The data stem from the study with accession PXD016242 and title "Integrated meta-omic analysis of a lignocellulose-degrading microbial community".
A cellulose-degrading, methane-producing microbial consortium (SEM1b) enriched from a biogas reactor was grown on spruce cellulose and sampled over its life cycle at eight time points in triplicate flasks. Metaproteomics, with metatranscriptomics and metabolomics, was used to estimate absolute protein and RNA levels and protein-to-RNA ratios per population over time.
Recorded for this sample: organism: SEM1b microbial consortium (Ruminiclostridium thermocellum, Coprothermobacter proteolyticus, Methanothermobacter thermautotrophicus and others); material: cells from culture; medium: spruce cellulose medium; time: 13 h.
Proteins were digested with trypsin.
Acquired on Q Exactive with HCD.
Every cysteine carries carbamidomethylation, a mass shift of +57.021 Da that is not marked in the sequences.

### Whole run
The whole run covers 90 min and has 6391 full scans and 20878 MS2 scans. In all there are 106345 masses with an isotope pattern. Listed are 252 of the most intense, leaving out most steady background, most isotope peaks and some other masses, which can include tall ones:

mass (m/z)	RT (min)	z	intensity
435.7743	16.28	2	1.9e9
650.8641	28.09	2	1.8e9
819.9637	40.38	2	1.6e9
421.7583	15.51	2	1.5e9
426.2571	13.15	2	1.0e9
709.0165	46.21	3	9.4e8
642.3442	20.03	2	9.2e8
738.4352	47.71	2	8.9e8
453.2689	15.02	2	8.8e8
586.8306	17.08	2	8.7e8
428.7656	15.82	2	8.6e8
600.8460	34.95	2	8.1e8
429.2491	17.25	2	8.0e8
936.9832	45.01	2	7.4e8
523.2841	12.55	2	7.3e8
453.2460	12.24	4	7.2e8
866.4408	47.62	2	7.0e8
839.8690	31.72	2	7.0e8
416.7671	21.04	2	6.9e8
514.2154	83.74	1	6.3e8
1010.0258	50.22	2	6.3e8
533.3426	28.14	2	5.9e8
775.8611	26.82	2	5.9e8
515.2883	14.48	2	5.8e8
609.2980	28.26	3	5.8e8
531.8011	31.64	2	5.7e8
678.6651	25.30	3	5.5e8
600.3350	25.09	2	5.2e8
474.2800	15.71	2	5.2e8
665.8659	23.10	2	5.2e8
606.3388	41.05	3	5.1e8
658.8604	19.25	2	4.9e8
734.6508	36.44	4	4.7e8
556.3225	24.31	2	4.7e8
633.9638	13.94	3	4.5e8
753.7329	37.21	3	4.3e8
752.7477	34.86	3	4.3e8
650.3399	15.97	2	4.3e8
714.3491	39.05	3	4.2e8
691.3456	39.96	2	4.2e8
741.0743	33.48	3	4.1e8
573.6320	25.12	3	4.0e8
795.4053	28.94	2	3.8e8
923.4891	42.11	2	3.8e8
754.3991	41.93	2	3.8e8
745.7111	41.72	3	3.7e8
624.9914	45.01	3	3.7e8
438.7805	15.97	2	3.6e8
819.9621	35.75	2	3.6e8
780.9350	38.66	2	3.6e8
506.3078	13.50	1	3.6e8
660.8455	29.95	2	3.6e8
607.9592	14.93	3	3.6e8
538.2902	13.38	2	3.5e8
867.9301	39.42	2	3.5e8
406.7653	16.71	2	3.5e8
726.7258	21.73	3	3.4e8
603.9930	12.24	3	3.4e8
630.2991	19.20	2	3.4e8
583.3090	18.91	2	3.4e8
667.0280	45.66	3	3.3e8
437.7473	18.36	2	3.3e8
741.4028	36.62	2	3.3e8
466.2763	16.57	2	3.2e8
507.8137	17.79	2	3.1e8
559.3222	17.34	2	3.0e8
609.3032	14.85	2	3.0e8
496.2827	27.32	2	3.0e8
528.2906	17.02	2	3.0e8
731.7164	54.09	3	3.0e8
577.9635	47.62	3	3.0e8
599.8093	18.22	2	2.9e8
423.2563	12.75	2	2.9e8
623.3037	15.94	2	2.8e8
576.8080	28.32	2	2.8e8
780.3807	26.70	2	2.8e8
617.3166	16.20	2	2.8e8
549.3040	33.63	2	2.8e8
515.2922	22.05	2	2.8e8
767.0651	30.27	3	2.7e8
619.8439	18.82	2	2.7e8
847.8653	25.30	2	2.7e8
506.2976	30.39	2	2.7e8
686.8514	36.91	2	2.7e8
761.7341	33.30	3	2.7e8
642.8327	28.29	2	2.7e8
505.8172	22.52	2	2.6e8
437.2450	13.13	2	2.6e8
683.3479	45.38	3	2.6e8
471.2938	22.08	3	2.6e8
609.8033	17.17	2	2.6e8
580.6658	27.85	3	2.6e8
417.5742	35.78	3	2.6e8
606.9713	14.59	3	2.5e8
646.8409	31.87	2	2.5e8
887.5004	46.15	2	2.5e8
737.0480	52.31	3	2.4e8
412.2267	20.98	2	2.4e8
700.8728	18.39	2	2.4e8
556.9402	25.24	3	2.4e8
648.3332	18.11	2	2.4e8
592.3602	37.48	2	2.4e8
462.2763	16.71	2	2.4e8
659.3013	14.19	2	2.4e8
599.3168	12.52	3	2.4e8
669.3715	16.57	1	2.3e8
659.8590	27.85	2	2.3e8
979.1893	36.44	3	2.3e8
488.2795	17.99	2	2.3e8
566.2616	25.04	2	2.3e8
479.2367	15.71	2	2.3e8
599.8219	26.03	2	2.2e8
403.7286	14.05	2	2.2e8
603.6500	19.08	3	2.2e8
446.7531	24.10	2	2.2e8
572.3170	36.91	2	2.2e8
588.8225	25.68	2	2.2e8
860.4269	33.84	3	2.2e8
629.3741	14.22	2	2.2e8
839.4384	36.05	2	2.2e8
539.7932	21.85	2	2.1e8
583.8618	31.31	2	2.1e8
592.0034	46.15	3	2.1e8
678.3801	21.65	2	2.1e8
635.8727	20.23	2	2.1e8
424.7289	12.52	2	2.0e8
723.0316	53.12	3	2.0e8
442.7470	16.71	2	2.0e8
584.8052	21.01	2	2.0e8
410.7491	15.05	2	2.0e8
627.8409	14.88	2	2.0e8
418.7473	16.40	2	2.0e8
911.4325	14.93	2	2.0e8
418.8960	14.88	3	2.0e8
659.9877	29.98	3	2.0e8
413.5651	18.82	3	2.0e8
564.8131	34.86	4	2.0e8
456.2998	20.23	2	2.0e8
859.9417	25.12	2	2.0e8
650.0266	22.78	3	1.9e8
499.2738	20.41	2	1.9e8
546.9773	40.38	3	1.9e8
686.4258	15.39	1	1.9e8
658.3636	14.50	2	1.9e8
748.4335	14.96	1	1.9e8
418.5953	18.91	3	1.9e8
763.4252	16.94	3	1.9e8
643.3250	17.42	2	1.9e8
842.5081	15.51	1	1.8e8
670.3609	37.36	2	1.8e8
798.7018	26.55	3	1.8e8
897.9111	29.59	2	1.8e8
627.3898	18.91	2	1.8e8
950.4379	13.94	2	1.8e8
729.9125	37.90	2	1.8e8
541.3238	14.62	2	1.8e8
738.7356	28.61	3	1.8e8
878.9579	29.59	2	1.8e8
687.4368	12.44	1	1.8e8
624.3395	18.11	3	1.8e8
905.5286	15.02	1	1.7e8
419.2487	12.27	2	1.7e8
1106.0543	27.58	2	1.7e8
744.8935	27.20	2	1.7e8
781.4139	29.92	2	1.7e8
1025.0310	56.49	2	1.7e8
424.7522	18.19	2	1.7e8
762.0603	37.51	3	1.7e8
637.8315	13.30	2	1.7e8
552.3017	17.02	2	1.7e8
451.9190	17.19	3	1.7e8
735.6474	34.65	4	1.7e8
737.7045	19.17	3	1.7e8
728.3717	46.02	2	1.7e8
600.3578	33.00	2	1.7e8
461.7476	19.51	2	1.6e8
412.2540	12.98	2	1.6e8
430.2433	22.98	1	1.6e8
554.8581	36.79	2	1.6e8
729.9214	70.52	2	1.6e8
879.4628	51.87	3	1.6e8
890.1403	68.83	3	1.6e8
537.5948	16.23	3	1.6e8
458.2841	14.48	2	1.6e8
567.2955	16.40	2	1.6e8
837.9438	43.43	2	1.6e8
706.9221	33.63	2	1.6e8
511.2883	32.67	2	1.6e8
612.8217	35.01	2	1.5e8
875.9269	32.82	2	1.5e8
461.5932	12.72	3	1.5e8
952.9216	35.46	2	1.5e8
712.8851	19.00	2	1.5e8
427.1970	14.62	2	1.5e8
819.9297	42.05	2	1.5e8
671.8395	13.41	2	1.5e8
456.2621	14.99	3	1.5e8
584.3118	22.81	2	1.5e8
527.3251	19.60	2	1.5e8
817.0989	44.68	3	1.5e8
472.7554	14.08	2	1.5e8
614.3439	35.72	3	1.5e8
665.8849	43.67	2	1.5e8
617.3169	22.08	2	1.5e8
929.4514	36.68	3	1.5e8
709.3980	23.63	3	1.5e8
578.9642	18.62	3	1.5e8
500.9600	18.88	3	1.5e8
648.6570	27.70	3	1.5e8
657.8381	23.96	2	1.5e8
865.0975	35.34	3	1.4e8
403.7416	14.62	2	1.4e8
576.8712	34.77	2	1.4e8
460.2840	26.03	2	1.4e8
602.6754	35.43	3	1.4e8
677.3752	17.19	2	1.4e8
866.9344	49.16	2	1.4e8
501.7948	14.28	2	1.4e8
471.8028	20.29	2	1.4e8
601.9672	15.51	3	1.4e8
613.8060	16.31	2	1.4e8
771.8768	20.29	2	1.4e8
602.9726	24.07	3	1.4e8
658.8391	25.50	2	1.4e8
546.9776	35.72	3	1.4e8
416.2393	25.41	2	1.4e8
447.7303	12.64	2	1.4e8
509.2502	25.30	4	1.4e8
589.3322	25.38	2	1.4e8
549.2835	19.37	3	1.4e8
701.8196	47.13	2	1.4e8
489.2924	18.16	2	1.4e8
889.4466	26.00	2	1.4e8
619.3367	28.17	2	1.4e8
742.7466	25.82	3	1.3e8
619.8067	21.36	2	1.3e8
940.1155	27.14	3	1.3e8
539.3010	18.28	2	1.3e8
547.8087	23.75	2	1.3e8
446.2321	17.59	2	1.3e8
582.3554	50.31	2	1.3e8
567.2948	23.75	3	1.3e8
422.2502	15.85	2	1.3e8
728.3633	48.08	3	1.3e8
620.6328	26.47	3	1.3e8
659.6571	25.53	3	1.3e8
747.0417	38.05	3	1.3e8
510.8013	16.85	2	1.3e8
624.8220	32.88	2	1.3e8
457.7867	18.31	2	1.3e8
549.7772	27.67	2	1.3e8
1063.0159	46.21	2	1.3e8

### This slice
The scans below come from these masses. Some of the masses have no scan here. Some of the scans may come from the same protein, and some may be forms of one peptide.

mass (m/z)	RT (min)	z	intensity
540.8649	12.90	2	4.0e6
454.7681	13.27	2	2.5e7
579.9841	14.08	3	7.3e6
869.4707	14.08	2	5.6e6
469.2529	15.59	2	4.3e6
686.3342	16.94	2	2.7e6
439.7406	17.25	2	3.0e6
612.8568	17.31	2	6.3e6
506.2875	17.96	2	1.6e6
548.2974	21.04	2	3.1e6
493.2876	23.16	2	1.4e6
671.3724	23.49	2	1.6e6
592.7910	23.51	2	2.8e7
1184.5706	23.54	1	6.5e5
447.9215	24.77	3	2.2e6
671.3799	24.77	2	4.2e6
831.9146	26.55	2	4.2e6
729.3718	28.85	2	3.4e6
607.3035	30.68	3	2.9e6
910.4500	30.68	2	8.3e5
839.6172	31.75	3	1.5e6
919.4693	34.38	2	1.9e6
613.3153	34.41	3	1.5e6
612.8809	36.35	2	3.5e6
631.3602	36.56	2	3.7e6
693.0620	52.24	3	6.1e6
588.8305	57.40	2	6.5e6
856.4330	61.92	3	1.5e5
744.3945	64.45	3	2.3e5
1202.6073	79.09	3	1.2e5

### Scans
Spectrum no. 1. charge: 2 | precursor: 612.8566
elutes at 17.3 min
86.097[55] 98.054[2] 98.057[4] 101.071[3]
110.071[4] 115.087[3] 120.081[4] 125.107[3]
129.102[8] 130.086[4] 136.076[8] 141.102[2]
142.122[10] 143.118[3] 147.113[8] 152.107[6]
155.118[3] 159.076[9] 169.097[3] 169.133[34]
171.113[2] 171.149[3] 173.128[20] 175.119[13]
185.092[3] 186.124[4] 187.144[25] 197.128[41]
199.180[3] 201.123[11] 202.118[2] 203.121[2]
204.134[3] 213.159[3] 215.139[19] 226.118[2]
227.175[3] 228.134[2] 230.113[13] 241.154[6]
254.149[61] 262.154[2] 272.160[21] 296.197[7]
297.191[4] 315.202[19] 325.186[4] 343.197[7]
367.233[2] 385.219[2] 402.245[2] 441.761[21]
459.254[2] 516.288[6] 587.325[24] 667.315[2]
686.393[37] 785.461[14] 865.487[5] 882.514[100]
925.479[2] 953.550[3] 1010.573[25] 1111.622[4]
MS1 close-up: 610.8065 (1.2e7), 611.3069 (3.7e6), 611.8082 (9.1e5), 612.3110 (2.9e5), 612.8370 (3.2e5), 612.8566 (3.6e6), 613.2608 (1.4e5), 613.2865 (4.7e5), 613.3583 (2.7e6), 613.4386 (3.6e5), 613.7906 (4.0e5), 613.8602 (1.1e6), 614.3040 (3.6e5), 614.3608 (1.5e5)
Peak annotations:
mz,ion
175.119,y1 +R
402.245,y3 +NL
516.288,y4 +N
587.325,y5 +A
686.393,y6 +V
785.461,y7 +V
882.514,y8 +P
441.761,y8(2+)
953.550,y9 +A
1010.573,y10 +G
1111.622,y11 +T
215.139,b2 +LT
272.160,b3 +G
343.197,b4 +A
385.219,y3-NH3
865.487,y8-NH3
197.128,b2-H2O
254.149,b3-H2O
325.186,b4-H2O
187.144,a2
315.202,a4
141.102,AP-CO internal
143.118,VA-CO internal
159.076,TG internal
169.097,AP internal
171.113,VA internal
226.118,GAP internal
228.134,NL internal
230.113,TGA internal
296.197,PVV internal
367.233,APVV internal
86.097,immonium L/I
What it could be:
1. LTGAPVVANNLR - 99%
From: UDP-N-acetylglucosamine 1-carboxyvinyltransferase (murA, B5Y8H0, Coprothermobacter proteolyticus)

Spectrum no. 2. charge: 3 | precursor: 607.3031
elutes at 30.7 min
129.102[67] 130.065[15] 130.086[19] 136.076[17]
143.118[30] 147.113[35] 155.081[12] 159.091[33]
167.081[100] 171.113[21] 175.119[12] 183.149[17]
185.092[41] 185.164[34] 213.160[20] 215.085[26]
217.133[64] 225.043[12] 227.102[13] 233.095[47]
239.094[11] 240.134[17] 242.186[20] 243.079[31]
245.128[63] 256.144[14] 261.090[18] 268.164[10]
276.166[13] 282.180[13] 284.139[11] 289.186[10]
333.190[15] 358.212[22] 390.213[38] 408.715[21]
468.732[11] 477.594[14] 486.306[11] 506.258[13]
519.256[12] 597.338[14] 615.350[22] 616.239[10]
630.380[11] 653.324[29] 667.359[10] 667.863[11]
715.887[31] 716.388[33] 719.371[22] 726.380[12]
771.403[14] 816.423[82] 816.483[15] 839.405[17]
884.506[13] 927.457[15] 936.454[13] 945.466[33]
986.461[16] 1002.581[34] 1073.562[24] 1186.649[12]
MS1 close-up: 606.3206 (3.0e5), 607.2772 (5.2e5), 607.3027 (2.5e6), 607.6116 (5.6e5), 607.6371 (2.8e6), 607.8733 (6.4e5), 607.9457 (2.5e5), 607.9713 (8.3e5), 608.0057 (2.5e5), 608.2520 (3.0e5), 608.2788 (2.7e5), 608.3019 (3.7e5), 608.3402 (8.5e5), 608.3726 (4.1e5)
Peak annotations:
mz,ion
147.113,y1 +K
333.190,y2 +W
390.213,y3 +G
519.256,y4 +E
719.371,y6 +LS
816.423,y7 +P
408.715,y7(2+)
945.466,y8 +E
1073.562,y9 +K
1186.649,y10 +L
667.359,y11(2+) +F
715.887,y12(2+) +P
477.594,y12(3+)
261.090,b2 +EM
129.102,y1-H2O
130.086,y1-NH3
927.457,y8-H2O
771.403,y13-H2O(2+)
243.079,b2-H2O
616.239,b5-H2O
986.461,b8-H2O
233.095,a2
358.212,PFL internal
486.306,PFLK internal
615.350,PFLKE internal
159.091,immonium W
667.863,y11(2+) 13C
716.388,y12(2+) 13C
What it could be:
1. EMEPFLKEPLSEGWK - 99%
From: Putative creatinine amidohydrolase (Cst_c10320, L7VIX2, Thermoclostridium stercorarium)
Another precursor seems to contribute: GTDKM(+15.99)FGMPWFTETR/3 at m/z 607.28, with y1 175.119, y2 276.166, y4 506.258, y5 653.324, y6 839.405, y7 936.454

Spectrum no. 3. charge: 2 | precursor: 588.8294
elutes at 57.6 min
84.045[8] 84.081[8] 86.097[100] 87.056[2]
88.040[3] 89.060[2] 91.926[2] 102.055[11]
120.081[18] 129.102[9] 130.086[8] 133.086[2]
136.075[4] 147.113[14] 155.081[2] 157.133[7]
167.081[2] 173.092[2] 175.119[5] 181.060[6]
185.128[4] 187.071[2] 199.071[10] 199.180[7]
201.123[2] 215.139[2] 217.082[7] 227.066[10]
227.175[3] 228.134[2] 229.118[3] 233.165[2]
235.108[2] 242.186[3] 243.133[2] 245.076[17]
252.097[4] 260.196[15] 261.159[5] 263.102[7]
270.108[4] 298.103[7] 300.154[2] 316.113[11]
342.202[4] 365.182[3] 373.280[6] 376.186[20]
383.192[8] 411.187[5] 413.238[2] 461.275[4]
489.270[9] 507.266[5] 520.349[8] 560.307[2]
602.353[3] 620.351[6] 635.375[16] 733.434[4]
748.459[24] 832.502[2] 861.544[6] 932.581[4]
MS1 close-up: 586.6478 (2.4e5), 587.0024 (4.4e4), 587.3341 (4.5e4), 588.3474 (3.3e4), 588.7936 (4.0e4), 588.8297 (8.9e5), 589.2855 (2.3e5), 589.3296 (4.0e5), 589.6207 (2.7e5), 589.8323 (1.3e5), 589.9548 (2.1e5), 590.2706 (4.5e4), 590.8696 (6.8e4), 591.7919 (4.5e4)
Peak annotations: nothing assigned
What it could be: no reliable match

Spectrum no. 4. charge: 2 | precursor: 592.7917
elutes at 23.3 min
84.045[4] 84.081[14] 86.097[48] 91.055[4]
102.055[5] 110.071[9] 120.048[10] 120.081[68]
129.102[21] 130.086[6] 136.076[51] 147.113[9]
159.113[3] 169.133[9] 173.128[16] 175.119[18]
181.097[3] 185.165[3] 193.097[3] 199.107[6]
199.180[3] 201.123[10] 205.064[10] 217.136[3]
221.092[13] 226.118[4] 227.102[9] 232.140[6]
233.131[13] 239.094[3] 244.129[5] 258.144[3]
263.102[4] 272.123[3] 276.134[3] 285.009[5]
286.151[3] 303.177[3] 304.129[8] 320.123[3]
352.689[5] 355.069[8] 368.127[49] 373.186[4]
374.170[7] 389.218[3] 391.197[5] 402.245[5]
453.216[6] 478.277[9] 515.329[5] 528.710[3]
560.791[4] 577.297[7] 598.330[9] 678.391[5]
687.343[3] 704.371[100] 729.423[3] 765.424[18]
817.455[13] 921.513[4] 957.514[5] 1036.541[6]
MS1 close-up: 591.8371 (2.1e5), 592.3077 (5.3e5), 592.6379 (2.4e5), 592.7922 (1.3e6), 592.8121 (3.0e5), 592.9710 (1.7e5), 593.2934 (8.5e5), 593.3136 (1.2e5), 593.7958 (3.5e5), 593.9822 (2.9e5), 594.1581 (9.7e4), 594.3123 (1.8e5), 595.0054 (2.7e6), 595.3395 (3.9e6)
Peak annotations:
mz,ion
175.119,y1 +R
232.140,y2 +G
478.277,y4 +FV
704.371,y6 +PE
352.689,y6(2+)
817.455,y7 +I
221.092,b2 +YG
368.127,b3 +M(+15.99)
687.343,y6-NH3
957.514,y9-CH4SO
304.129,b3-CH4SO
193.097,a2
560.791,precursor-CH4SO(2+)
199.107,PE-CO internal
205.064,GM(+15.99) internal
227.102,PE internal
374.170,PEF internal
84.045,immonium E-H2O
86.097,immonium L/I
102.055,immonium E
120.081,immonium F
136.076,immonium Y
What it could be:
1. YGM(+15.99)IPEFVGR - 99%
From: ATP-dependent Clp protease ATP-binding subunit ClpX (clpX, F4LVU7, Tepidanaerobacter acetatoxydans)

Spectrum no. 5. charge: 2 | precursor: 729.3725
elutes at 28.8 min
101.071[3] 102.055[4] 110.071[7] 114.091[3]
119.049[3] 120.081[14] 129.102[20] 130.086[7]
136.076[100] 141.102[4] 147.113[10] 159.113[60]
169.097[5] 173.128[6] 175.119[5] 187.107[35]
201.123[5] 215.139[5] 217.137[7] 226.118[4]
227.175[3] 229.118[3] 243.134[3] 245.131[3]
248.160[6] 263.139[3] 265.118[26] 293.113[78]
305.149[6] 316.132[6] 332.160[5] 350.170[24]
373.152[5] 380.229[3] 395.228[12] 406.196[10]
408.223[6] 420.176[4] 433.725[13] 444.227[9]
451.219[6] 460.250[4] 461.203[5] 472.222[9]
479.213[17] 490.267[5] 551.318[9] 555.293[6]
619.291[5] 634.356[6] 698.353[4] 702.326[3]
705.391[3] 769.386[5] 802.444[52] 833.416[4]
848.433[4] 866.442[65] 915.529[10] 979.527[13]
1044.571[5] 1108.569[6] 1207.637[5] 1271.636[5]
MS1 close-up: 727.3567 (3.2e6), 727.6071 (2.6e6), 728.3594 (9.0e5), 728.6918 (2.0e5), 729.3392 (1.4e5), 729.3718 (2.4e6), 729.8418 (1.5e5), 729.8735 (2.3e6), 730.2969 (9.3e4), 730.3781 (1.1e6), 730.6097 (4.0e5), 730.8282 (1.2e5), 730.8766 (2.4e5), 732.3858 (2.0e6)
Peak annotations:
mz,ion
147.113,y1 +K
248.160,y2 +T
395.228,y3 +F
551.318,y5 +GV
698.353,y6 +M(+15.99)
769.386,y7 +A
866.442,y8 +P
433.725,y8(2+)
979.527,y9 +L
490.267,y9(2+)
1108.569,y10 +E
1271.636,y11 +Y
187.107,b2 +SV
350.170,b3 +Y
479.213,b4 +E
129.102,y1-H2O
130.086,y1-NH3
634.356,y6-CH4SO
705.391,y7-CH4SO
802.444,y8-CH4SO
848.433,y8-H2O
915.529,y9-CH4SO
1044.571,y10-CH4SO
1207.637,y11-CH4SO
169.097,b2-H2O
332.160,b3-H2O
461.203,b4-H2O
159.113,a2
451.219,a4
215.139,EL-CO internal
243.134,EL internal
263.139,VY internal
265.118,YE-CO internal
293.113,YE internal
316.132,PAM(+15.99) internal
373.152,PAM(+15.99)G internal
406.196,YEL internal
472.222,PAM(+15.99)GV internal
619.291,PAM(+15.99)GVF internal
102.055,immonium E
120.081,immonium F
136.076,immonium Y
What it could be:
1. SVYELPAM(+15.99)GVFTK - 99%
From: Putative creatinine amidohydrolase (Cst_c10320, L7VIX2, Thermoclostridium stercorarium)

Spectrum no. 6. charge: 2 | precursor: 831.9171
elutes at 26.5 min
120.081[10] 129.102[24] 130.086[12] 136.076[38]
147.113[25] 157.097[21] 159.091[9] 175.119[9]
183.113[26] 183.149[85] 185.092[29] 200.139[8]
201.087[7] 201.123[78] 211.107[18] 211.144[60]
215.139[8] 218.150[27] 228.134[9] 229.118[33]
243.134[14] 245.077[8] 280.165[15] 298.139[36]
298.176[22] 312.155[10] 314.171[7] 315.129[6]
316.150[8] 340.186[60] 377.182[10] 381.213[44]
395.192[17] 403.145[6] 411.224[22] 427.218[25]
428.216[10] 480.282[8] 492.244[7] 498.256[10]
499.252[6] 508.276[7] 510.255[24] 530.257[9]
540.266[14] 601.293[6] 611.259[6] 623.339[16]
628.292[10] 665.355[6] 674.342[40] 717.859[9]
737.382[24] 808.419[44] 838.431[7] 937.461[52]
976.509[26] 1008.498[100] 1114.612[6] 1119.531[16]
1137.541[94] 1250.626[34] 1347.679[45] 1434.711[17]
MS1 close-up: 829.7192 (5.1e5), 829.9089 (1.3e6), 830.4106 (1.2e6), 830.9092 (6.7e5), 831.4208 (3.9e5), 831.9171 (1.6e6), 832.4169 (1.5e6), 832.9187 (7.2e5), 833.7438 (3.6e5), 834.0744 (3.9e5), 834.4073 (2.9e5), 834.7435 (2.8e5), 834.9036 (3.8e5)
Peak annotations:
mz,ion
147.113,y1 +K
218.150,y2 +A
381.213,y3 +Y
510.255,y4 +E
623.339,y5 +L
737.382,y6 +N
808.419,y7 +A
937.461,y8 +E
1008.498,y9 +A
1137.541,y10 +E
1250.626,y11 +L
1347.679,y12 +P
674.342,y12(2+)
1434.711,y13 +S
717.859,y13(2+)
229.118,b2 +EV
316.150,b3 +S
129.102,y1-H2O
130.086,y1-NH3
200.139,y2-H2O
492.244,y4-H2O
1119.531,y10-H2O
211.107,b2-H2O
298.139,b3-H2O
395.192,b4-H2O
508.276,b5-H2O
201.123,a2
157.097,SP-CO internal
183.149,PL-CO internal
185.092,SP internal
201.087,EA internal
211.144,PL internal
215.139,LE-CO internal
228.134,NL internal
243.134,LE internal
280.165,SPL-H2O internal
298.176,SPL internal
314.171,LEA internal
315.129,EAN internal
340.186,PLE internal
411.224,PLEA internal
427.218,SPLE internal
428.216,EANL internal
540.266,PLEAE internal
136.076,immonium Y
What it could be:
1. EVSPLEAEANLEYAK - 99%
From: Outer membrane efflux protein (Cthe_1764, A3DGA6, Acetivibrio thermocellus)

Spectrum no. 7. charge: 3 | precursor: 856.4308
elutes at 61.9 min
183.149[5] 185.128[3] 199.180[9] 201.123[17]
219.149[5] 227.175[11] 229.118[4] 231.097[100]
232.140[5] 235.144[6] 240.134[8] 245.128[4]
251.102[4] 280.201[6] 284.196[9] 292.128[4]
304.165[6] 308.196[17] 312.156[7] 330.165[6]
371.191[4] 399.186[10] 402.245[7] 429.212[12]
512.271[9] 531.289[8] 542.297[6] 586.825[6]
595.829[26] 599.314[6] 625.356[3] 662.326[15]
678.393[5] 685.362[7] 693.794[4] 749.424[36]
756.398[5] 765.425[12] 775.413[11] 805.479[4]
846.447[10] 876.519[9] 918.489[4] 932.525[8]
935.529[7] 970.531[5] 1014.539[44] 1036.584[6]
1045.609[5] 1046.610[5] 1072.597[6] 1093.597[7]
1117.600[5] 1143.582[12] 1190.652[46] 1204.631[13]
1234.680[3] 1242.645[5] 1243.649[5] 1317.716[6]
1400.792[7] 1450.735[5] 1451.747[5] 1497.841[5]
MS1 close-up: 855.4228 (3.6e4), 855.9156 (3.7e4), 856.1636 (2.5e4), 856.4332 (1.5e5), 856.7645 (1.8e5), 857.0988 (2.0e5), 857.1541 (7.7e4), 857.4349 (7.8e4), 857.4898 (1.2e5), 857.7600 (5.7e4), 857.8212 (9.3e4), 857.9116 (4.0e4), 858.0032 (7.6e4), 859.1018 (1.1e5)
Peak annotations:
mz,ion
232.140,y2 +GR
402.245,y4 +VA
531.289,y5 +E
662.326,y6 +M
775.413,y7 +L
846.447,y8 +A
1014.539,y10 +PA
1143.582,y11 +E
1242.645,y12 +V
201.123,b2 +SI
330.165,b3 +E
312.156,b3-H2O
399.186,b4-H2O
512.271,b5-H2O
625.356,b6-H2O
240.134,PAA internal
1243.649,y12 13C
What it could be:
1. SIESILFEDYQVEPAALMEVAGR - 99%
From: Bifunctional NAD(P)H-hydrate repair enzyme (nnrE, B5Y8E3, Coprothermobacter proteolyticus)

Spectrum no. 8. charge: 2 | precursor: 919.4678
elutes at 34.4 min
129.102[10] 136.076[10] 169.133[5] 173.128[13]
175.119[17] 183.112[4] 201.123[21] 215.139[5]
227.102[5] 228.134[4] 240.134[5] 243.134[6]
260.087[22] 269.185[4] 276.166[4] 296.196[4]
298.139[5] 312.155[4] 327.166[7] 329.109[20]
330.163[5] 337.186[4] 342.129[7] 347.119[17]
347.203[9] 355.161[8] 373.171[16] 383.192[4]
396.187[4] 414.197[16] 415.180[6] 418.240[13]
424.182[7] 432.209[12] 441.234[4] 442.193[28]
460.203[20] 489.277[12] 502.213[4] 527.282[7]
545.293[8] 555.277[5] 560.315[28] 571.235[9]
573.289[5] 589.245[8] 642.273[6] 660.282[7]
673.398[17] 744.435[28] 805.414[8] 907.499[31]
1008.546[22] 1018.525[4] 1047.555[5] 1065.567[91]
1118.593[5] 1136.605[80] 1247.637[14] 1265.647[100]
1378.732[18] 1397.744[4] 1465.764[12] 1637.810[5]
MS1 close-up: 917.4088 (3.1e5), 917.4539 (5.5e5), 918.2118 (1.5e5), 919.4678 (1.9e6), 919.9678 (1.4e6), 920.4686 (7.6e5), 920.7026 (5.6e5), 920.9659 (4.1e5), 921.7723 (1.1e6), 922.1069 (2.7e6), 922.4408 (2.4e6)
Peak annotations:
mz,ion
175.119,y1 +R
276.166,y2 +T
347.203,y3 +A
418.240,y4 +A
489.277,y5 +A
560.315,y6 +A
673.398,y7 +I
744.435,y8 +A
907.499,y9 +Y
1008.546,y10 +T
1065.567,y11 +G
1136.605,y12 +A
1265.647,y13 +E
1378.732,y14 +I
1465.764,y15 +S
1637.810,y17 +GD
201.123,b2 +IS
373.171,b4 +GD
460.203,b5 +S
573.289,b6 +I
1047.555,y11-H2O
1118.593,y12-H2O
1247.637,y13-H2O
183.112,b2-H2O
240.134,b3-H2O
355.161,b4-H2O
442.193,b5-H2O
555.277,b6-H2O
173.128,a2
432.209,a5
545.293,a6
215.139,IE-CO internal
243.134,IE internal
260.087,SGD internal
312.155,SIE-H2O internal
330.163,SIE internal
347.119,SGDS internal
136.076,immonium Y
What it could be:
1. ISGDSIEAGTYAIAAAATR - 99%
From: UDP-N-acetylglucosamine 1-carboxyvinyltransferase (murA, B5Y8H0, Coprothermobacter proteolyticus)

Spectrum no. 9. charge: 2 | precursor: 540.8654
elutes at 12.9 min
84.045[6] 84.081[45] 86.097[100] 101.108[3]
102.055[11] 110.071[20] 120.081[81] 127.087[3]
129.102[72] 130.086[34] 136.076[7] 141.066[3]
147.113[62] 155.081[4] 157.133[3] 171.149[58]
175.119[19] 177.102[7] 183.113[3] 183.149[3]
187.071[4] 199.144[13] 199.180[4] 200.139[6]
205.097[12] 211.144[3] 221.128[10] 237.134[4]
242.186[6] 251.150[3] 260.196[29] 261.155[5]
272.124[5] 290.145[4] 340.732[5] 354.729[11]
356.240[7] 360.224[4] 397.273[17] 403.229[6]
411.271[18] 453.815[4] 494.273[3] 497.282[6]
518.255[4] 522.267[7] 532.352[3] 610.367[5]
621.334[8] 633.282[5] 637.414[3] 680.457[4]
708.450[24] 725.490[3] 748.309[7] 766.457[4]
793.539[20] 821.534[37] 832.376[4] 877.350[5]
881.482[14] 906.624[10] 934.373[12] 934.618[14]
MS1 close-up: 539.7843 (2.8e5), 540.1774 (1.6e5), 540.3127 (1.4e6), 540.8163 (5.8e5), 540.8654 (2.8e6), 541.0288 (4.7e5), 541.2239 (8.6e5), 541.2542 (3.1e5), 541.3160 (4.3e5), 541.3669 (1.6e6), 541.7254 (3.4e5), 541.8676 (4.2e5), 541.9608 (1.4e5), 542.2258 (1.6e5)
Peak annotations:
mz,ion
147.113,y1 +K
260.196,y2 +L
725.490,y7
200.139,b2 +AK
356.240,b3 +R
637.414,b6 +PIA
708.450,b7 +A
354.729,b7(2+)
821.534,b8 +I
411.271,b8(2+)
934.618,b9 +L
129.102,y1-H2O
130.086,y1-NH3
242.186,y2-H2O
183.113,b2-NH3
680.457,a7
793.539,a8
906.624,a9
532.352,precursor-NH3(2+)
84.081,immonium K-NH3
86.097,immonium L/I
101.108,immonium K
What it could be:
1. AKRPIAAILK - 99%
From: Putative creatinine amidohydrolase (Cst_c10320, L7VIX2, Thermoclostridium stercorarium)
Another precursor seems to contribute: VVDGVLHVNK/2 at m/z 540.31, with b2 199.144, y2 261.155, y3 360.224, y4 497.282, y5 610.367, y7 766.457, y8 881.482

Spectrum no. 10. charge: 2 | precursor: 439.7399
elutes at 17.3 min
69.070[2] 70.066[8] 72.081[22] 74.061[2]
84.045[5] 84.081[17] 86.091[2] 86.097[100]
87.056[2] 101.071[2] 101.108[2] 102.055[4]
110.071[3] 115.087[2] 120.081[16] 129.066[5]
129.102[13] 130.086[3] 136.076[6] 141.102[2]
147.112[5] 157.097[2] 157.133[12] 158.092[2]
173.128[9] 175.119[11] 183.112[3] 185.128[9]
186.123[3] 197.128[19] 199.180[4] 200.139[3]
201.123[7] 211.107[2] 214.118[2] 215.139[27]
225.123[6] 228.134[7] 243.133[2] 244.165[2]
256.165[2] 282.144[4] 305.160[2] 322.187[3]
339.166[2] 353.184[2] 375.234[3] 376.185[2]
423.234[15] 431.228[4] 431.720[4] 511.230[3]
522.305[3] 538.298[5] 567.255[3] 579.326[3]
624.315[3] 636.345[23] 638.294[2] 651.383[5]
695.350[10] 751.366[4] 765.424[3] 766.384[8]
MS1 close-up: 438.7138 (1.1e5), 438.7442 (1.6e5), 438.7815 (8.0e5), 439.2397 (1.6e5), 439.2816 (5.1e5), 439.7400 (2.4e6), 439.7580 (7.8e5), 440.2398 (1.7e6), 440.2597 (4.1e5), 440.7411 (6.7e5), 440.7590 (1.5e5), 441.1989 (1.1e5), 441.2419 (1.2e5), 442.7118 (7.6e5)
Peak annotations:
mz,ion
175.119,y1 +R
322.187,y2 +F
423.234,y3 +T
522.305,y4 +V
579.326,y5 +G
636.345,y6 +G
243.133,b2 +EI
158.092,y1-NH3
305.160,y2-NH3
225.123,b2-H2O
282.144,b3-H2O
339.166,b4-H2O
102.055,a1
215.139,a2
431.228,precursor-NH3(2+)
129.102,GV-CO internal
157.097,GV internal
173.128,VT-CO internal
183.112,VT-H2O internal
201.123,VT internal
214.118,GGV internal
228.134,IGG internal
72.081,immonium V
74.061,immonium T
84.045,immonium E-H2O
86.097,immonium L/I
120.081,immonium F
What it could be:
1. EIGGVTFR - 98%
From: UDP-N-acetylglucosamine 1-carboxyvinyltransferase (murA, B5Y8H0, Coprothermobacter proteolyticus)

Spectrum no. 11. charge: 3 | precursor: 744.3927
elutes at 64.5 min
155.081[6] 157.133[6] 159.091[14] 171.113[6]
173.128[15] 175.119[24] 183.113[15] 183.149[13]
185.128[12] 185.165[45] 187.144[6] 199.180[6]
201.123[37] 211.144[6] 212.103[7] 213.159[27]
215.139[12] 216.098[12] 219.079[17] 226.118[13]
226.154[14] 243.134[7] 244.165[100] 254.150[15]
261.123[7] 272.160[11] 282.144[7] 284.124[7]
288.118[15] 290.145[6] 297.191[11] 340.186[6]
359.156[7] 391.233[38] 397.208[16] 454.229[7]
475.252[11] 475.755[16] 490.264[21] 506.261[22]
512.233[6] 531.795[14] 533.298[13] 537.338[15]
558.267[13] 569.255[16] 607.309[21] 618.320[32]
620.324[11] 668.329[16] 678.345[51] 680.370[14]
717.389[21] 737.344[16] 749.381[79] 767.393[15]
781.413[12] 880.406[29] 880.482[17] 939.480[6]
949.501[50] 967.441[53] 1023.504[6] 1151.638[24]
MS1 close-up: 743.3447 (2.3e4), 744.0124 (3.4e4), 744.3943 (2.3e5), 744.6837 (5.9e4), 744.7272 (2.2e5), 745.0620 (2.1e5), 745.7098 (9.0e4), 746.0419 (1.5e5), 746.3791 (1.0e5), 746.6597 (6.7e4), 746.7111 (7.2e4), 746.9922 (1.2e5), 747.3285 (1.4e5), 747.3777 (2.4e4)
Peak annotations:
mz,ion
244.165,y2 +PK
391.233,y3 +F
506.261,y4 +D
607.309,y5 +T
678.345,y6 +A
749.381,y7 +A
213.159,b2 +VI
537.338,b6
781.413,b8 +ED
880.482,b9 +V
1151.638,b12 +SLA
226.154,y2-H2O
949.501,b10-H2O
185.165,a2
155.081,GP internal
157.133,LA-CO internal
171.113,IG internal
173.128,SL-CO internal
183.113,SL-H2O internal
185.128,LA internal
201.123,SL internal
212.103,GPG internal
215.139,LE-CO internal
219.079,SM internal
243.134,LE internal
254.150,SLA-H2O internal
272.160,SLA internal
288.118,ATD internal
359.156,AATD internal
397.208,PGLE internal
512.233,PGLED internal
What it could be:
1. VIGPGLEDVSLALSMAATDFPK - 99%
From: Bifunctional NAD(P)H-hydrate repair enzyme (nnrE, B5Y8E3, Coprothermobacter proteolyticus)

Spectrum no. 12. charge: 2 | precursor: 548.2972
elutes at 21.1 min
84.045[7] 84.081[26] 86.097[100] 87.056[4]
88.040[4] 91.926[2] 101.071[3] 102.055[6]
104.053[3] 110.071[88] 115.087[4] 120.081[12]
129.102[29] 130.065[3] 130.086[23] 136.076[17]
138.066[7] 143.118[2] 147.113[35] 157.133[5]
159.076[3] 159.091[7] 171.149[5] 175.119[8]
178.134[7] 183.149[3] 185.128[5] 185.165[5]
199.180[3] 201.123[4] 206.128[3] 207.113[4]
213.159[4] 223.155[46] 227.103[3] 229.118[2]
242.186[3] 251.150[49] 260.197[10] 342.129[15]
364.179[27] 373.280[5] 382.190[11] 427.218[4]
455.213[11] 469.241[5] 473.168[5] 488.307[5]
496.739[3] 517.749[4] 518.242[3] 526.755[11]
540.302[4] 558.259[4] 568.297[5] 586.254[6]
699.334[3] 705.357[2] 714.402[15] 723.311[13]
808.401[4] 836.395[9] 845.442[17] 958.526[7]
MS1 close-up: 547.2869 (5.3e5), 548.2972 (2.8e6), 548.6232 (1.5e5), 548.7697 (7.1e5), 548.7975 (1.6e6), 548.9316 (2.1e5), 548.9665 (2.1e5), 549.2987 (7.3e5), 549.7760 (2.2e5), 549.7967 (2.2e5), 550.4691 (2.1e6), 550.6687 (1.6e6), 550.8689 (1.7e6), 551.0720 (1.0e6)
Peak annotations:
mz,ion
147.113,y1 +K
260.197,y2 +L
373.280,y3 +L
488.307,y4 +D
714.402,y6 +PE
845.442,y7 +M
958.526,y8 +L
251.150,b2 +HL
382.190,b3 +M
723.311,b6 +PED
836.395,b7 +L
129.102,y1-H2O
130.086,y1-NH3
242.186,y2-H2O
364.179,b3-H2O
223.155,a2
808.401,a7
201.123,DL-CO internal
227.103,PE internal
229.118,DL internal
342.129,PED internal
455.213,PEDL internal
473.168,MPED internal
568.297,PEDLL internal
84.045,immonium E-H2O
84.081,immonium K-NH3
86.097,immonium L/I
88.040,immonium D
102.055,immonium E
104.053,immonium M
110.071,immonium H
What it could be:
1. HLMPEDLLK - 99%
From: ATP-dependent Clp protease ATP-binding subunit ClpX (clpX, F4LVU7, Tepidanaerobacter acetatoxydans)

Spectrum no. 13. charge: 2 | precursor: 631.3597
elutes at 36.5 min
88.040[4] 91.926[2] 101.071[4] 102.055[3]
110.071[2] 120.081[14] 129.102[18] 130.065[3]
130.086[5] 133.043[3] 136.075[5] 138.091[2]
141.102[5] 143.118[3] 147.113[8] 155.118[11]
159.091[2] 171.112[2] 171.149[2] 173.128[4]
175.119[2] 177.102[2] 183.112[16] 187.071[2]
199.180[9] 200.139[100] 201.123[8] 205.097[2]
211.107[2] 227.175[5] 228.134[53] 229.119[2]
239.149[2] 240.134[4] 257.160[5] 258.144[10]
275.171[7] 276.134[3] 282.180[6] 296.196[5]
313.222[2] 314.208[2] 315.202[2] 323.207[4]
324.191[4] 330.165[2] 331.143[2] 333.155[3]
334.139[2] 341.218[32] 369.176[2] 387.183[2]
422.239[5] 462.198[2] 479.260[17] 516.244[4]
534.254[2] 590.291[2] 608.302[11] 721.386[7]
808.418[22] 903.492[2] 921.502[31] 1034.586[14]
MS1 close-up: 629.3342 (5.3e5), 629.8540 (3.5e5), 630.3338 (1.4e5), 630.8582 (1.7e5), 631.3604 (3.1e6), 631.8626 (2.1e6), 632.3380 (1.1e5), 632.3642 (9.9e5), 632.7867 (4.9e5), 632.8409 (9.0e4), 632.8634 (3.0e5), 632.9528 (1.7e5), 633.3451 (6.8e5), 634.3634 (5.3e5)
Peak annotations:
mz,ion
147.113,y1 +K
275.171,y2 +Q
422.239,y3 +F
479.260,y4 +G
608.302,y5 +E
721.386,y6 +I
808.418,y7 +S
921.502,y8 +L
1034.586,y9 +I
228.134,b2 +NL
341.218,b3 +I
129.102,y1-H2O
130.086,y1-NH3
257.160,y2-H2O
258.144,y2-NH3
590.291,y5-H2O
903.492,y8-H2O
211.107,b2-NH3
323.207,b3-H2O
324.191,b3-NH3
200.139,a2
313.222,a3
173.128,LS-CO internal
177.102,GF-CO internal
183.112,LS-H2O internal
187.071,EG internal
199.180,LI-CO internal
201.123,LS internal
205.097,GF internal
227.175,LI internal
276.134,FQ internal
296.196,ILS-H2O internal
314.208,ILS internal
330.165,SIE internal
333.155,GFQ internal
334.139,EGF internal
462.198,EGFQ internal
101.071,immonium Q
102.055,immonium E
120.081,immonium F
What it could be:
1. NLILSIEGFQK - 99%
From: Outer membrane efflux protein (Cthe_1764, A3DGA6, Acetivibrio thermocellus)

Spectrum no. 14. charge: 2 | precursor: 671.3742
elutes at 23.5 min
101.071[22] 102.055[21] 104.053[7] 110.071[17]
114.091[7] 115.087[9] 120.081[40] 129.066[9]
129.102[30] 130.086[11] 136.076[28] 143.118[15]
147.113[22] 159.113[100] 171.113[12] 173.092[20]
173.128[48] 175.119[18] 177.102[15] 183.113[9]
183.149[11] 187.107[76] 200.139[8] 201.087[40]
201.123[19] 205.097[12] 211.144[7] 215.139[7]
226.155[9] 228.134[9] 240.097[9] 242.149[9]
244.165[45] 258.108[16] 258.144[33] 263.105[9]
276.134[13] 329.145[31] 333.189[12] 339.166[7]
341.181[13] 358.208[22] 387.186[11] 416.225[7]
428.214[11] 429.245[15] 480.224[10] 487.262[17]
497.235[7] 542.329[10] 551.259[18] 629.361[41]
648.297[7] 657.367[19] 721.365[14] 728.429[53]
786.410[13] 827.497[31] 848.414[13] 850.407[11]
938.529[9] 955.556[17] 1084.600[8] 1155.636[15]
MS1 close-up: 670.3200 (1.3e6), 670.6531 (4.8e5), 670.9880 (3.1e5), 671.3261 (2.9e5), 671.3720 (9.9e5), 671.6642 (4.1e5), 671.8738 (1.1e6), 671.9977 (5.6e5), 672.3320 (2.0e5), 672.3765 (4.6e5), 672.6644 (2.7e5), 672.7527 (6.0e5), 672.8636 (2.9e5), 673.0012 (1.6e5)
Peak annotations:
mz,ion
147.113,y1 +K
244.165,y2 +P
358.208,y3 +N
429.245,y4 +A
542.329,y5 +L
629.361,y6 +S
728.429,y7 +V
827.497,y8 +V
955.556,y9 +Q
1084.600,y10 +E
1155.636,y11 +A
187.107,b2 +SV
258.144,b3 +A
387.186,b4 +E
129.102,y1-H2O
130.086,y1-NH3
226.155,y2-H2O
341.181,y3-NH3
938.529,y9-NH3
497.235,b5-H2O
159.113,a2
143.118,VA-CO internal
171.113,VA internal
173.092,AE-CO internal
173.128,SL-CO internal
183.113,SL-H2O internal
200.139,QV-CO internal
201.087,AE internal
201.123,SL internal
228.134,QV internal
240.097,EQ-H2O internal
258.108,EQ internal
329.145,AEQ internal
428.214,VAEQ internal
101.071,immonium Q
102.055,immonium E
What it could be:
1. SVAEQVVSLANPK - 99%
From: Bifunctional NAD(P)H-hydrate repair enzyme (nnrE, B5Y8E3, Coprothermobacter proteolyticus)

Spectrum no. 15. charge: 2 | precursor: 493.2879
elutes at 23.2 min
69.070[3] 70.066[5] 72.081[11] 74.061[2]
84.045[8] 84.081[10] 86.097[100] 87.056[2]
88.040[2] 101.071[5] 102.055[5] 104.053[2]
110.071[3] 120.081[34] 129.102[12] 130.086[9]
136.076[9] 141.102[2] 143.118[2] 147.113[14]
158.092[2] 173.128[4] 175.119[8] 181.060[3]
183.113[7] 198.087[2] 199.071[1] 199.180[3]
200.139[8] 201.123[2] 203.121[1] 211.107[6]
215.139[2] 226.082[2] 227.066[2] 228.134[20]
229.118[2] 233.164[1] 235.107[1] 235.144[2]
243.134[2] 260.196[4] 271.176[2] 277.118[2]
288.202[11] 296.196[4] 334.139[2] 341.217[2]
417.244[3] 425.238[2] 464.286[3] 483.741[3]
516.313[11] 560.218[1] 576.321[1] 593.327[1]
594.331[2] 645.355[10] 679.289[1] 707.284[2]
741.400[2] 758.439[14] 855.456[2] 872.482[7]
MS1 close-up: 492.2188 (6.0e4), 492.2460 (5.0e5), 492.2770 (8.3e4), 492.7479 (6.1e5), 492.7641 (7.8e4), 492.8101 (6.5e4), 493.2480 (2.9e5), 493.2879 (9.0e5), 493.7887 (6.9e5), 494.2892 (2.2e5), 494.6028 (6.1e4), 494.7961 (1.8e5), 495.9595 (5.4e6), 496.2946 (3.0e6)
Peak annotations:
mz,ion
175.119,y1 +R
288.202,y2 +I
417.244,y3 +E
516.313,y4 +V
645.355,y5 +E
758.439,y6 +L
872.482,y7 +N
228.134,b2 +IN
341.217,b3 +L
158.092,y1-NH3
271.176,y2-NH3
855.456,y7-NH3
211.107,b2-NH3
200.139,a2
201.123,EV-CO internal
215.139,LE-CO internal
229.118,EV internal
243.134,LE internal
72.081,immonium V
84.045,immonium E-H2O
86.097,immonium L/I
87.056,immonium N
102.055,immonium E
What it could be:
1. INLEVEIR - 99%
From: Outer membrane efflux protein (Cthe_1764, A3DGA6, Acetivibrio thermocellus)

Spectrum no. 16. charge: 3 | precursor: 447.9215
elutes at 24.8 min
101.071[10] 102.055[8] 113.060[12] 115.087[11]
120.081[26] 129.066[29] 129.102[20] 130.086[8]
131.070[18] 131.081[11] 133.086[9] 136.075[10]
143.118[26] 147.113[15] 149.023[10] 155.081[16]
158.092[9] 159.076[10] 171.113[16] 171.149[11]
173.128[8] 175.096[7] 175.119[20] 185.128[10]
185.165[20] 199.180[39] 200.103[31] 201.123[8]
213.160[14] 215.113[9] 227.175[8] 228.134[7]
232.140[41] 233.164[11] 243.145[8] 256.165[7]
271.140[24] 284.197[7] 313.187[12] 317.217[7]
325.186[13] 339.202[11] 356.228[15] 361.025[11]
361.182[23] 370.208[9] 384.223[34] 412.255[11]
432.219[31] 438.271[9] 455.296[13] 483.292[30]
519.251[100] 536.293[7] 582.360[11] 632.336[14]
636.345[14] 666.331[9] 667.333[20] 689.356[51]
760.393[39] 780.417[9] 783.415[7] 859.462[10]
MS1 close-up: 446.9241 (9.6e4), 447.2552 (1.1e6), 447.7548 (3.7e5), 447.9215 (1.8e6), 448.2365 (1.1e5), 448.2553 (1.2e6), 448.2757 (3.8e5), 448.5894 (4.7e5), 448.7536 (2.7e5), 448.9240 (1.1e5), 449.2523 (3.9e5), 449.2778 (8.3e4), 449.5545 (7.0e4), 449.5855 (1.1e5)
Peak annotations:
mz,ion
175.119,y1 +R
232.140,y2 +G
361.182,y3 +E
432.219,y4 +A
519.251,y5 +S
632.336,y6 +L
689.356,y7 +G
760.393,y8 +A
859.462,y9 +V
129.066,b2 +AG
200.103,b3 +A
271.140,b4 +A
384.223,b5 +L
483.292,b6 +V
582.360,b7 +V
158.092,y1-NH3
215.113,y2-NH3
101.071,a2
243.145,a4
356.228,a5
455.296,a6
131.081,SA-CO internal
143.118,VA-CO internal
159.076,SA internal
171.113,VA internal
173.128,LS-CO internal
185.128,AL internal
185.165,LV-CO internal
201.123,LS internal
213.160,LV internal
228.134,VAG internal
256.165,AAL internal
284.197,ALV internal
313.187,GAAL internal
102.055,immonium E
What it could be:
1. AGAALVVAGLSAEGR - 99%
From: UDP-N-acetylglucosamine 1-carboxyvinyltransferase (murA, B5Y8H0, Coprothermobacter proteolyticus)

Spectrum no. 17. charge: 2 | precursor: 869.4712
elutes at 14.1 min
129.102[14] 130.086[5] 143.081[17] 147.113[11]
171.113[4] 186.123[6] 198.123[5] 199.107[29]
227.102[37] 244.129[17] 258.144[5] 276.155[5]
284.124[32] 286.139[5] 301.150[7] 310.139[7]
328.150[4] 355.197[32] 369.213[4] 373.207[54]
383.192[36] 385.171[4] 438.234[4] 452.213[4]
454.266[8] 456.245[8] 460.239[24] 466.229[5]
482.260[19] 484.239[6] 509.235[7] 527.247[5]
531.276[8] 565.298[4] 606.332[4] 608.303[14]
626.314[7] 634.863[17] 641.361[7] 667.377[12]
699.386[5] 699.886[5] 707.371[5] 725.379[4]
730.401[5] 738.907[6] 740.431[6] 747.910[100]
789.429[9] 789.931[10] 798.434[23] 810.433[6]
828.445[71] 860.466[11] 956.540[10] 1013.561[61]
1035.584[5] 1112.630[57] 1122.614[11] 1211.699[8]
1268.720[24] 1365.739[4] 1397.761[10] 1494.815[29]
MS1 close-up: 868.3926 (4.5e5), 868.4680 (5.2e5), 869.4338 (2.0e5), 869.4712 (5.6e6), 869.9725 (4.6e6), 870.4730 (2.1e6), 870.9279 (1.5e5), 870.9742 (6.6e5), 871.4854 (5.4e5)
Peak annotations:
mz,ion
147.113,y1 +K
276.155,y2 +E
373.207,y3 +P
460.239,y4 +S
531.276,y5 +A
828.445,y8 +PSL
956.540,y9 +K
1013.561,y10 +G
1112.630,y11 +V
1211.699,y12 +V
1268.720,y13 +G
634.863,y13(2+)
1397.761,y14 +Q(+0.98)
699.386,y14(2+)
1494.815,y15 +P
747.910,y15(2+)
798.434,y16(2+) +T
143.081,b2 +AA
244.129,b3 +T
527.247,b6 +PQ(+0.98)G
626.314,b7 +V
725.379,b8 +V
1365.739,b15
129.102,y1-H2O
130.086,y1-NH3
258.144,y2-H2O
355.197,y3-H2O
810.433,y8-H2O
738.907,y15-H2O(2+)
789.429,y16-H2O(2+)
452.213,b5-H2O
509.235,b6-H2O
608.303,b7-H2O
707.371,b8-H2O
860.466,precursor-H2O(2+)
171.113,TP-CO internal
186.123,GK internal
199.107,TP internal
227.102,PQ(+0.98) internal
284.124,PQ(+0.98)G internal
286.139,Q(+0.98)GV internal
310.139,TPQ(+0.98)-H2O internal
328.150,TPQ(+0.98) internal
369.213,PSLA internal
383.192,PQ(+0.98)GV internal
385.171,TPQ(+0.98)G internal
456.245,PSLAS internal
482.260,PQ(+0.98)GVV internal
699.886,y14(2+) 13C
789.931,y16-H2O(2+) 13C
What it could be:
1. AATPQ(+0.98)GVVGKPSLASPEK - 99%
From: Putative creatinine amidohydrolase (Cst_c10320, L7VIX2, Thermoclostridium stercorarium)

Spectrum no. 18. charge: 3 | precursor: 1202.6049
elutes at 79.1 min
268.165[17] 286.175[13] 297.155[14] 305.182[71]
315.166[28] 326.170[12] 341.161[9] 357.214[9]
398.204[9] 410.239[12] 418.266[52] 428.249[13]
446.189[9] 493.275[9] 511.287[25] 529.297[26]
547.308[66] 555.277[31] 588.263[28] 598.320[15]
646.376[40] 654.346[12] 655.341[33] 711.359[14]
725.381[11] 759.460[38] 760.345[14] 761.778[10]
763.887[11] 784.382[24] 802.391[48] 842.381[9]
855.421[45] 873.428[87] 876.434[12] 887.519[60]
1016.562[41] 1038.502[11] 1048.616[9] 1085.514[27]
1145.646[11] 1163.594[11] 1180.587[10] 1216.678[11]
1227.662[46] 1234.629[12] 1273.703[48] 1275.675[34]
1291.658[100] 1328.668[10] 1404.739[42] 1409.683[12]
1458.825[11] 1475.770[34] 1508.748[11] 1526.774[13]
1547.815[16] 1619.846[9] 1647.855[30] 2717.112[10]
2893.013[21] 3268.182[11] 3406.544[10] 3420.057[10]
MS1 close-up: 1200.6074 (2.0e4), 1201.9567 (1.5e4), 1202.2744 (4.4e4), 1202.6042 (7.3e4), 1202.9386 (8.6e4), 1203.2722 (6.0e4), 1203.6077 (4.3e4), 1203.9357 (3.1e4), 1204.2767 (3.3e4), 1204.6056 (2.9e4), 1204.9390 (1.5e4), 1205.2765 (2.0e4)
Peak annotations: nothing assigned
What it could be: no confident match

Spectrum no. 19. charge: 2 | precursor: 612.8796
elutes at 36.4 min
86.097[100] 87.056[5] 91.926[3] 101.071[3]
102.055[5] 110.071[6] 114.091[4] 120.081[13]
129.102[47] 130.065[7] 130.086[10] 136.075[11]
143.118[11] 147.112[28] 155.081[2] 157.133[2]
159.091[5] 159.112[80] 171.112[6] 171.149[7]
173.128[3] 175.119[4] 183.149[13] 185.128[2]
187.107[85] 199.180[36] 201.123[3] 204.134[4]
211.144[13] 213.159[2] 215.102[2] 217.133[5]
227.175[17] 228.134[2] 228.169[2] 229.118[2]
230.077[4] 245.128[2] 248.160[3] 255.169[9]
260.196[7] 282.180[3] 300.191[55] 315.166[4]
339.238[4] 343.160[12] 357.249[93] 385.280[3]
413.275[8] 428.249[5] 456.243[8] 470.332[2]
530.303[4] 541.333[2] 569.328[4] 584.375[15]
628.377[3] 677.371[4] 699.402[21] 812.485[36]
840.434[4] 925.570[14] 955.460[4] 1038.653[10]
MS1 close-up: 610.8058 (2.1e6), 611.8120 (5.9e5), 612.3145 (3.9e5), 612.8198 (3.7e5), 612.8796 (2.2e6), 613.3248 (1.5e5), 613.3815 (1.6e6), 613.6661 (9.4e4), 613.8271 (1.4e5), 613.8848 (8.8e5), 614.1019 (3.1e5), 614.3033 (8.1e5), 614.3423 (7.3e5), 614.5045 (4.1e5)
Peak annotations:
mz,ion
147.112,y1 +K
260.196,y2 +L
357.249,y3 +P
470.332,y4 +I
584.375,y6 +GG
699.402,y7 +D
812.485,y8 +I
925.570,y9 +I
1038.653,y10 +L
187.107,b2 +SV
300.191,b3 +L
413.275,b4 +I
129.102,y1-H2O
130.086,y1-NH3
339.238,y3-H2O
282.180,b3-H2O
159.112,a2
385.280,a4
143.118,GI-CO internal
171.112,GI internal
183.149,IP-CO internal
199.180,LI-CO internal
201.123,ID-CO internal
211.144,IP internal
213.159,VL internal
227.175,LI internal
228.134,GGI internal
229.118,ID internal
230.077,DGG internal
343.160,IDGG internal
86.097,immonium L/I
What it could be:
1. SVLIIDGGIPLK - 99%
From: UDP-N-acetylglucosamine 1-carboxyvinyltransferase (murA, B5Y8H0, Coprothermobacter proteolyticus)

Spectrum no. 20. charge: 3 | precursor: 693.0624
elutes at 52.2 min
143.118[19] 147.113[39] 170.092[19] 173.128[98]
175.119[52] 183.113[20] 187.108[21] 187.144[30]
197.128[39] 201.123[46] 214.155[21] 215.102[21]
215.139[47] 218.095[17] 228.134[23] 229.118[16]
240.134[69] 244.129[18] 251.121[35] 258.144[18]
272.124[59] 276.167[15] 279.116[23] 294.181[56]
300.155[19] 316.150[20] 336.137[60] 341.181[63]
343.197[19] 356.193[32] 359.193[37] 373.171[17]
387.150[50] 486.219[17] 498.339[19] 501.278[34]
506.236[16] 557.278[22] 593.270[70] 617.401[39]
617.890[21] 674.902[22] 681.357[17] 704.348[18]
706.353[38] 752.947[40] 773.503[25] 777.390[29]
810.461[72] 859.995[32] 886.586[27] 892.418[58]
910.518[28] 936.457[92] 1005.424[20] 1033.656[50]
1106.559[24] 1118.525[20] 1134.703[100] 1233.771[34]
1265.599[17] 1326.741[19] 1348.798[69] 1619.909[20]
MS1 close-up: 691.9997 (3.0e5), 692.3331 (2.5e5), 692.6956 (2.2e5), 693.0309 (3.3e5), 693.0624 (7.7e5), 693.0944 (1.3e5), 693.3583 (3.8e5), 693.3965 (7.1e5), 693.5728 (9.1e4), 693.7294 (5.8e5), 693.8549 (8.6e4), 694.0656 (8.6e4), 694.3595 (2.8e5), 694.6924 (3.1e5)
Peak annotations:
mz,ion
147.113,y1 +K
294.181,y2 +F
617.401,y5 +PLL
773.503,y6 +R
886.586,y7 +L
1033.656,y8 +F
1134.703,y9 +T
1233.771,y10 +V
1348.798,y11 +D
674.902,y11(2+)
752.947,y13(2+) +GV
1619.909,y14 +D
810.461,y14(2+)
859.995,y15(2+) +V
910.518,y16(2+) +T
258.144,b3 +GSI
359.193,b4 +T
240.134,b3-H2O
341.181,b4-H2O
272.124,VDG internal
316.150,TVD internal
373.171,TVDG internal
387.150,DGVD internal
What it could be:
1. GSITVDGVDVTFLRPLLFK - 99%
From: UDP-N-acetylglucosamine 1-carboxyvinyltransferase (murA, B5Y8H0, Coprothermobacter proteolyticus)
Another precursor seems to contribute: LNQIGTLTETLDAISMAER/3 at m/z 692.70, with y1 175.119, b2 228.134, b3 356.193, y4 506.236, y5 593.270, y6 706.353, y7 777.390, y8 892.418

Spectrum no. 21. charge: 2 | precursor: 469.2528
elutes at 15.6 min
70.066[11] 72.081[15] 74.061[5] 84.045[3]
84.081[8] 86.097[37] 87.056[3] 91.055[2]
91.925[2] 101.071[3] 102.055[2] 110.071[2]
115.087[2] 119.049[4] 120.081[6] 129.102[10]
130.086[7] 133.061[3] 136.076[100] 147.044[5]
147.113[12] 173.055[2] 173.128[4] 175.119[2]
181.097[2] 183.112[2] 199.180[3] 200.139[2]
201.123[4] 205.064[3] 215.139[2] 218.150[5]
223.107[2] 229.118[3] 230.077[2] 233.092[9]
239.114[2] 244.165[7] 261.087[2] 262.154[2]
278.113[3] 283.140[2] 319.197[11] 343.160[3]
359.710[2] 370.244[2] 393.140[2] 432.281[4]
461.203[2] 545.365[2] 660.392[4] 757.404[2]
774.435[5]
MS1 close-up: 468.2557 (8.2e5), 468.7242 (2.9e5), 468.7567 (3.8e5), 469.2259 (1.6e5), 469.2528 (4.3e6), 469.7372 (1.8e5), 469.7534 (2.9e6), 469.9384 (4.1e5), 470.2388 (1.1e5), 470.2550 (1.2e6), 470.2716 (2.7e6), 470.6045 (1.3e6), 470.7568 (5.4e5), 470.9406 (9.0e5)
Peak annotations:
mz,ion
147.113,y1 +K
218.150,y2 +A
319.197,y3 +T
432.281,y4 +L
545.365,y5 +L
660.392,y6 +D
774.435,y7 +N
278.113,b2 +YN
393.140,b3 +D
129.102,y1-H2O
130.086,y1-NH3
200.139,y2-H2O
201.123,y2-NH3
757.404,y7-NH3
261.087,b2-NH3
215.139,LT internal
229.118,DL internal
230.077,ND internal
343.160,NDL internal
74.061,immonium T
84.081,immonium K-NH3
86.097,immonium L/I
87.056,immonium N
136.076,immonium Y
What it could be:
1. YNDLLTAK - 99%
From: Outer membrane efflux protein (Cthe_1764, A3DGA6, Acetivibrio thermocellus)

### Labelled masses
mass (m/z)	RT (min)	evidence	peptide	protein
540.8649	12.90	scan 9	AKRPIAAILK	Putative creatinine amidohydrolase (L7VIX2)
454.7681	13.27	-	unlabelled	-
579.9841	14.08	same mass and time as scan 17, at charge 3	AATPQ(+0.98)GVVGKPSLASPEK	Putative creatinine amidohydrolase (L7VIX2)
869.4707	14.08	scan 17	AATPQ(+0.98)GVVGKPSLASPEK	Putative creatinine amidohydrolase (L7VIX2)
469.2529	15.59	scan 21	YNDLLTAK	Outer membrane efflux protein (A3DGA6)
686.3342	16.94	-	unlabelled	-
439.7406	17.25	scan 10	EIGGVTFR	murA
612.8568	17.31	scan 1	LTGAPVVANNLR	murA
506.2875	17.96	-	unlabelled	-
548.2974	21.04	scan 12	HLMPEDLLK	clpX
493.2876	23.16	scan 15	INLEVEIR	Outer membrane efflux protein (A3DGA6)
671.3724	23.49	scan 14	SVAEQVVSLANPK	nnrE
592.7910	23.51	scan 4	YGM(+15.99)IPEFVGR	clpX
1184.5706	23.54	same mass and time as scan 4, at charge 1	YGM(+15.99)IPEFVGR	clpX
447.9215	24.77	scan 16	AGAALVVAGLSAEGR	murA
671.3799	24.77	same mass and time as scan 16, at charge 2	AGAALVVAGLSAEGR	murA
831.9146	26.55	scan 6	EVSPLEAEANLEYAK	Outer membrane efflux protein (A3DGA6)
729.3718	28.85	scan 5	SVYELPAM(+15.99)GVFTK	Putative creatinine amidohydrolase (L7VIX2)
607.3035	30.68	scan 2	EMEPFLKEPLSEGWK	Putative creatinine amidohydrolase (L7VIX2)
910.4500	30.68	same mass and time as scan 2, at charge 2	EMEPFLKEPLSEGWK	Putative creatinine amidohydrolase (L7VIX2)
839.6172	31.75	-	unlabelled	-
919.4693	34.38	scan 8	ISGDSIEAGTYAIAAAATR	murA
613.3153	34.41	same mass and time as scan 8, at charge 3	ISGDSIEAGTYAIAAAATR	murA
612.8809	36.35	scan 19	SVLIIDGGIPLK	murA
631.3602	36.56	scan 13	NLILSIEGFQK	Outer membrane efflux protein (A3DGA6)
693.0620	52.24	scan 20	GSITVDGVDVTFLRPLLFK	murA
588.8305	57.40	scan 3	unlabelled	-
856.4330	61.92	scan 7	SIESILFEDYQVEPAALMEVAGR	nnrE
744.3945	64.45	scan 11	VIGPGLEDVSLALSMAATDFPK	nnrE
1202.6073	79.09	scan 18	unlabelled	-

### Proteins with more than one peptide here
- Scans 1, 8, 10, 16, 19 and 20: 6 peptides of UDP-N-acetylglucosamine 1-carboxyvinyltransferase (murA, B5Y8H0, Coprothermobacter proteolyticus). These scans cover residues 2-13, 220-265 and 360-386 of its 425 residues.
- Scans 2, 5, 9 and 17: 4 peptides of Putative creatinine amidohydrolase (Cst_c10320, L7VIX2, Thermoclostridium stercorarium). These scans cover residues 286-313 and 344-371 of its 372 residues.
- Scans 4 and 12: 2 peptides of ATP-dependent Clp protease ATP-binding subunit ClpX (clpX, F4LVU7, Tepidanaerobacter acetatoxydans). These scans cover residues 284-302 of its 421 residues.
- Scans 6, 13, 15 and 21: 4 peptides of Outer membrane efflux protein (Cthe_1764, A3DGA6, Acetivibrio thermocellus). These scans cover residues 27-37, 87-101, 278-285 and 288-295 of its 362 residues.
- Scans 7, 11 and 14: 3 peptides of Bifunctional NAD(P)H-hydrate repair enzyme (nnrE, B5Y8E3, Coprothermobacter proteolyticus). These scans cover residues 3-38 and 283-304 of its 450 residues.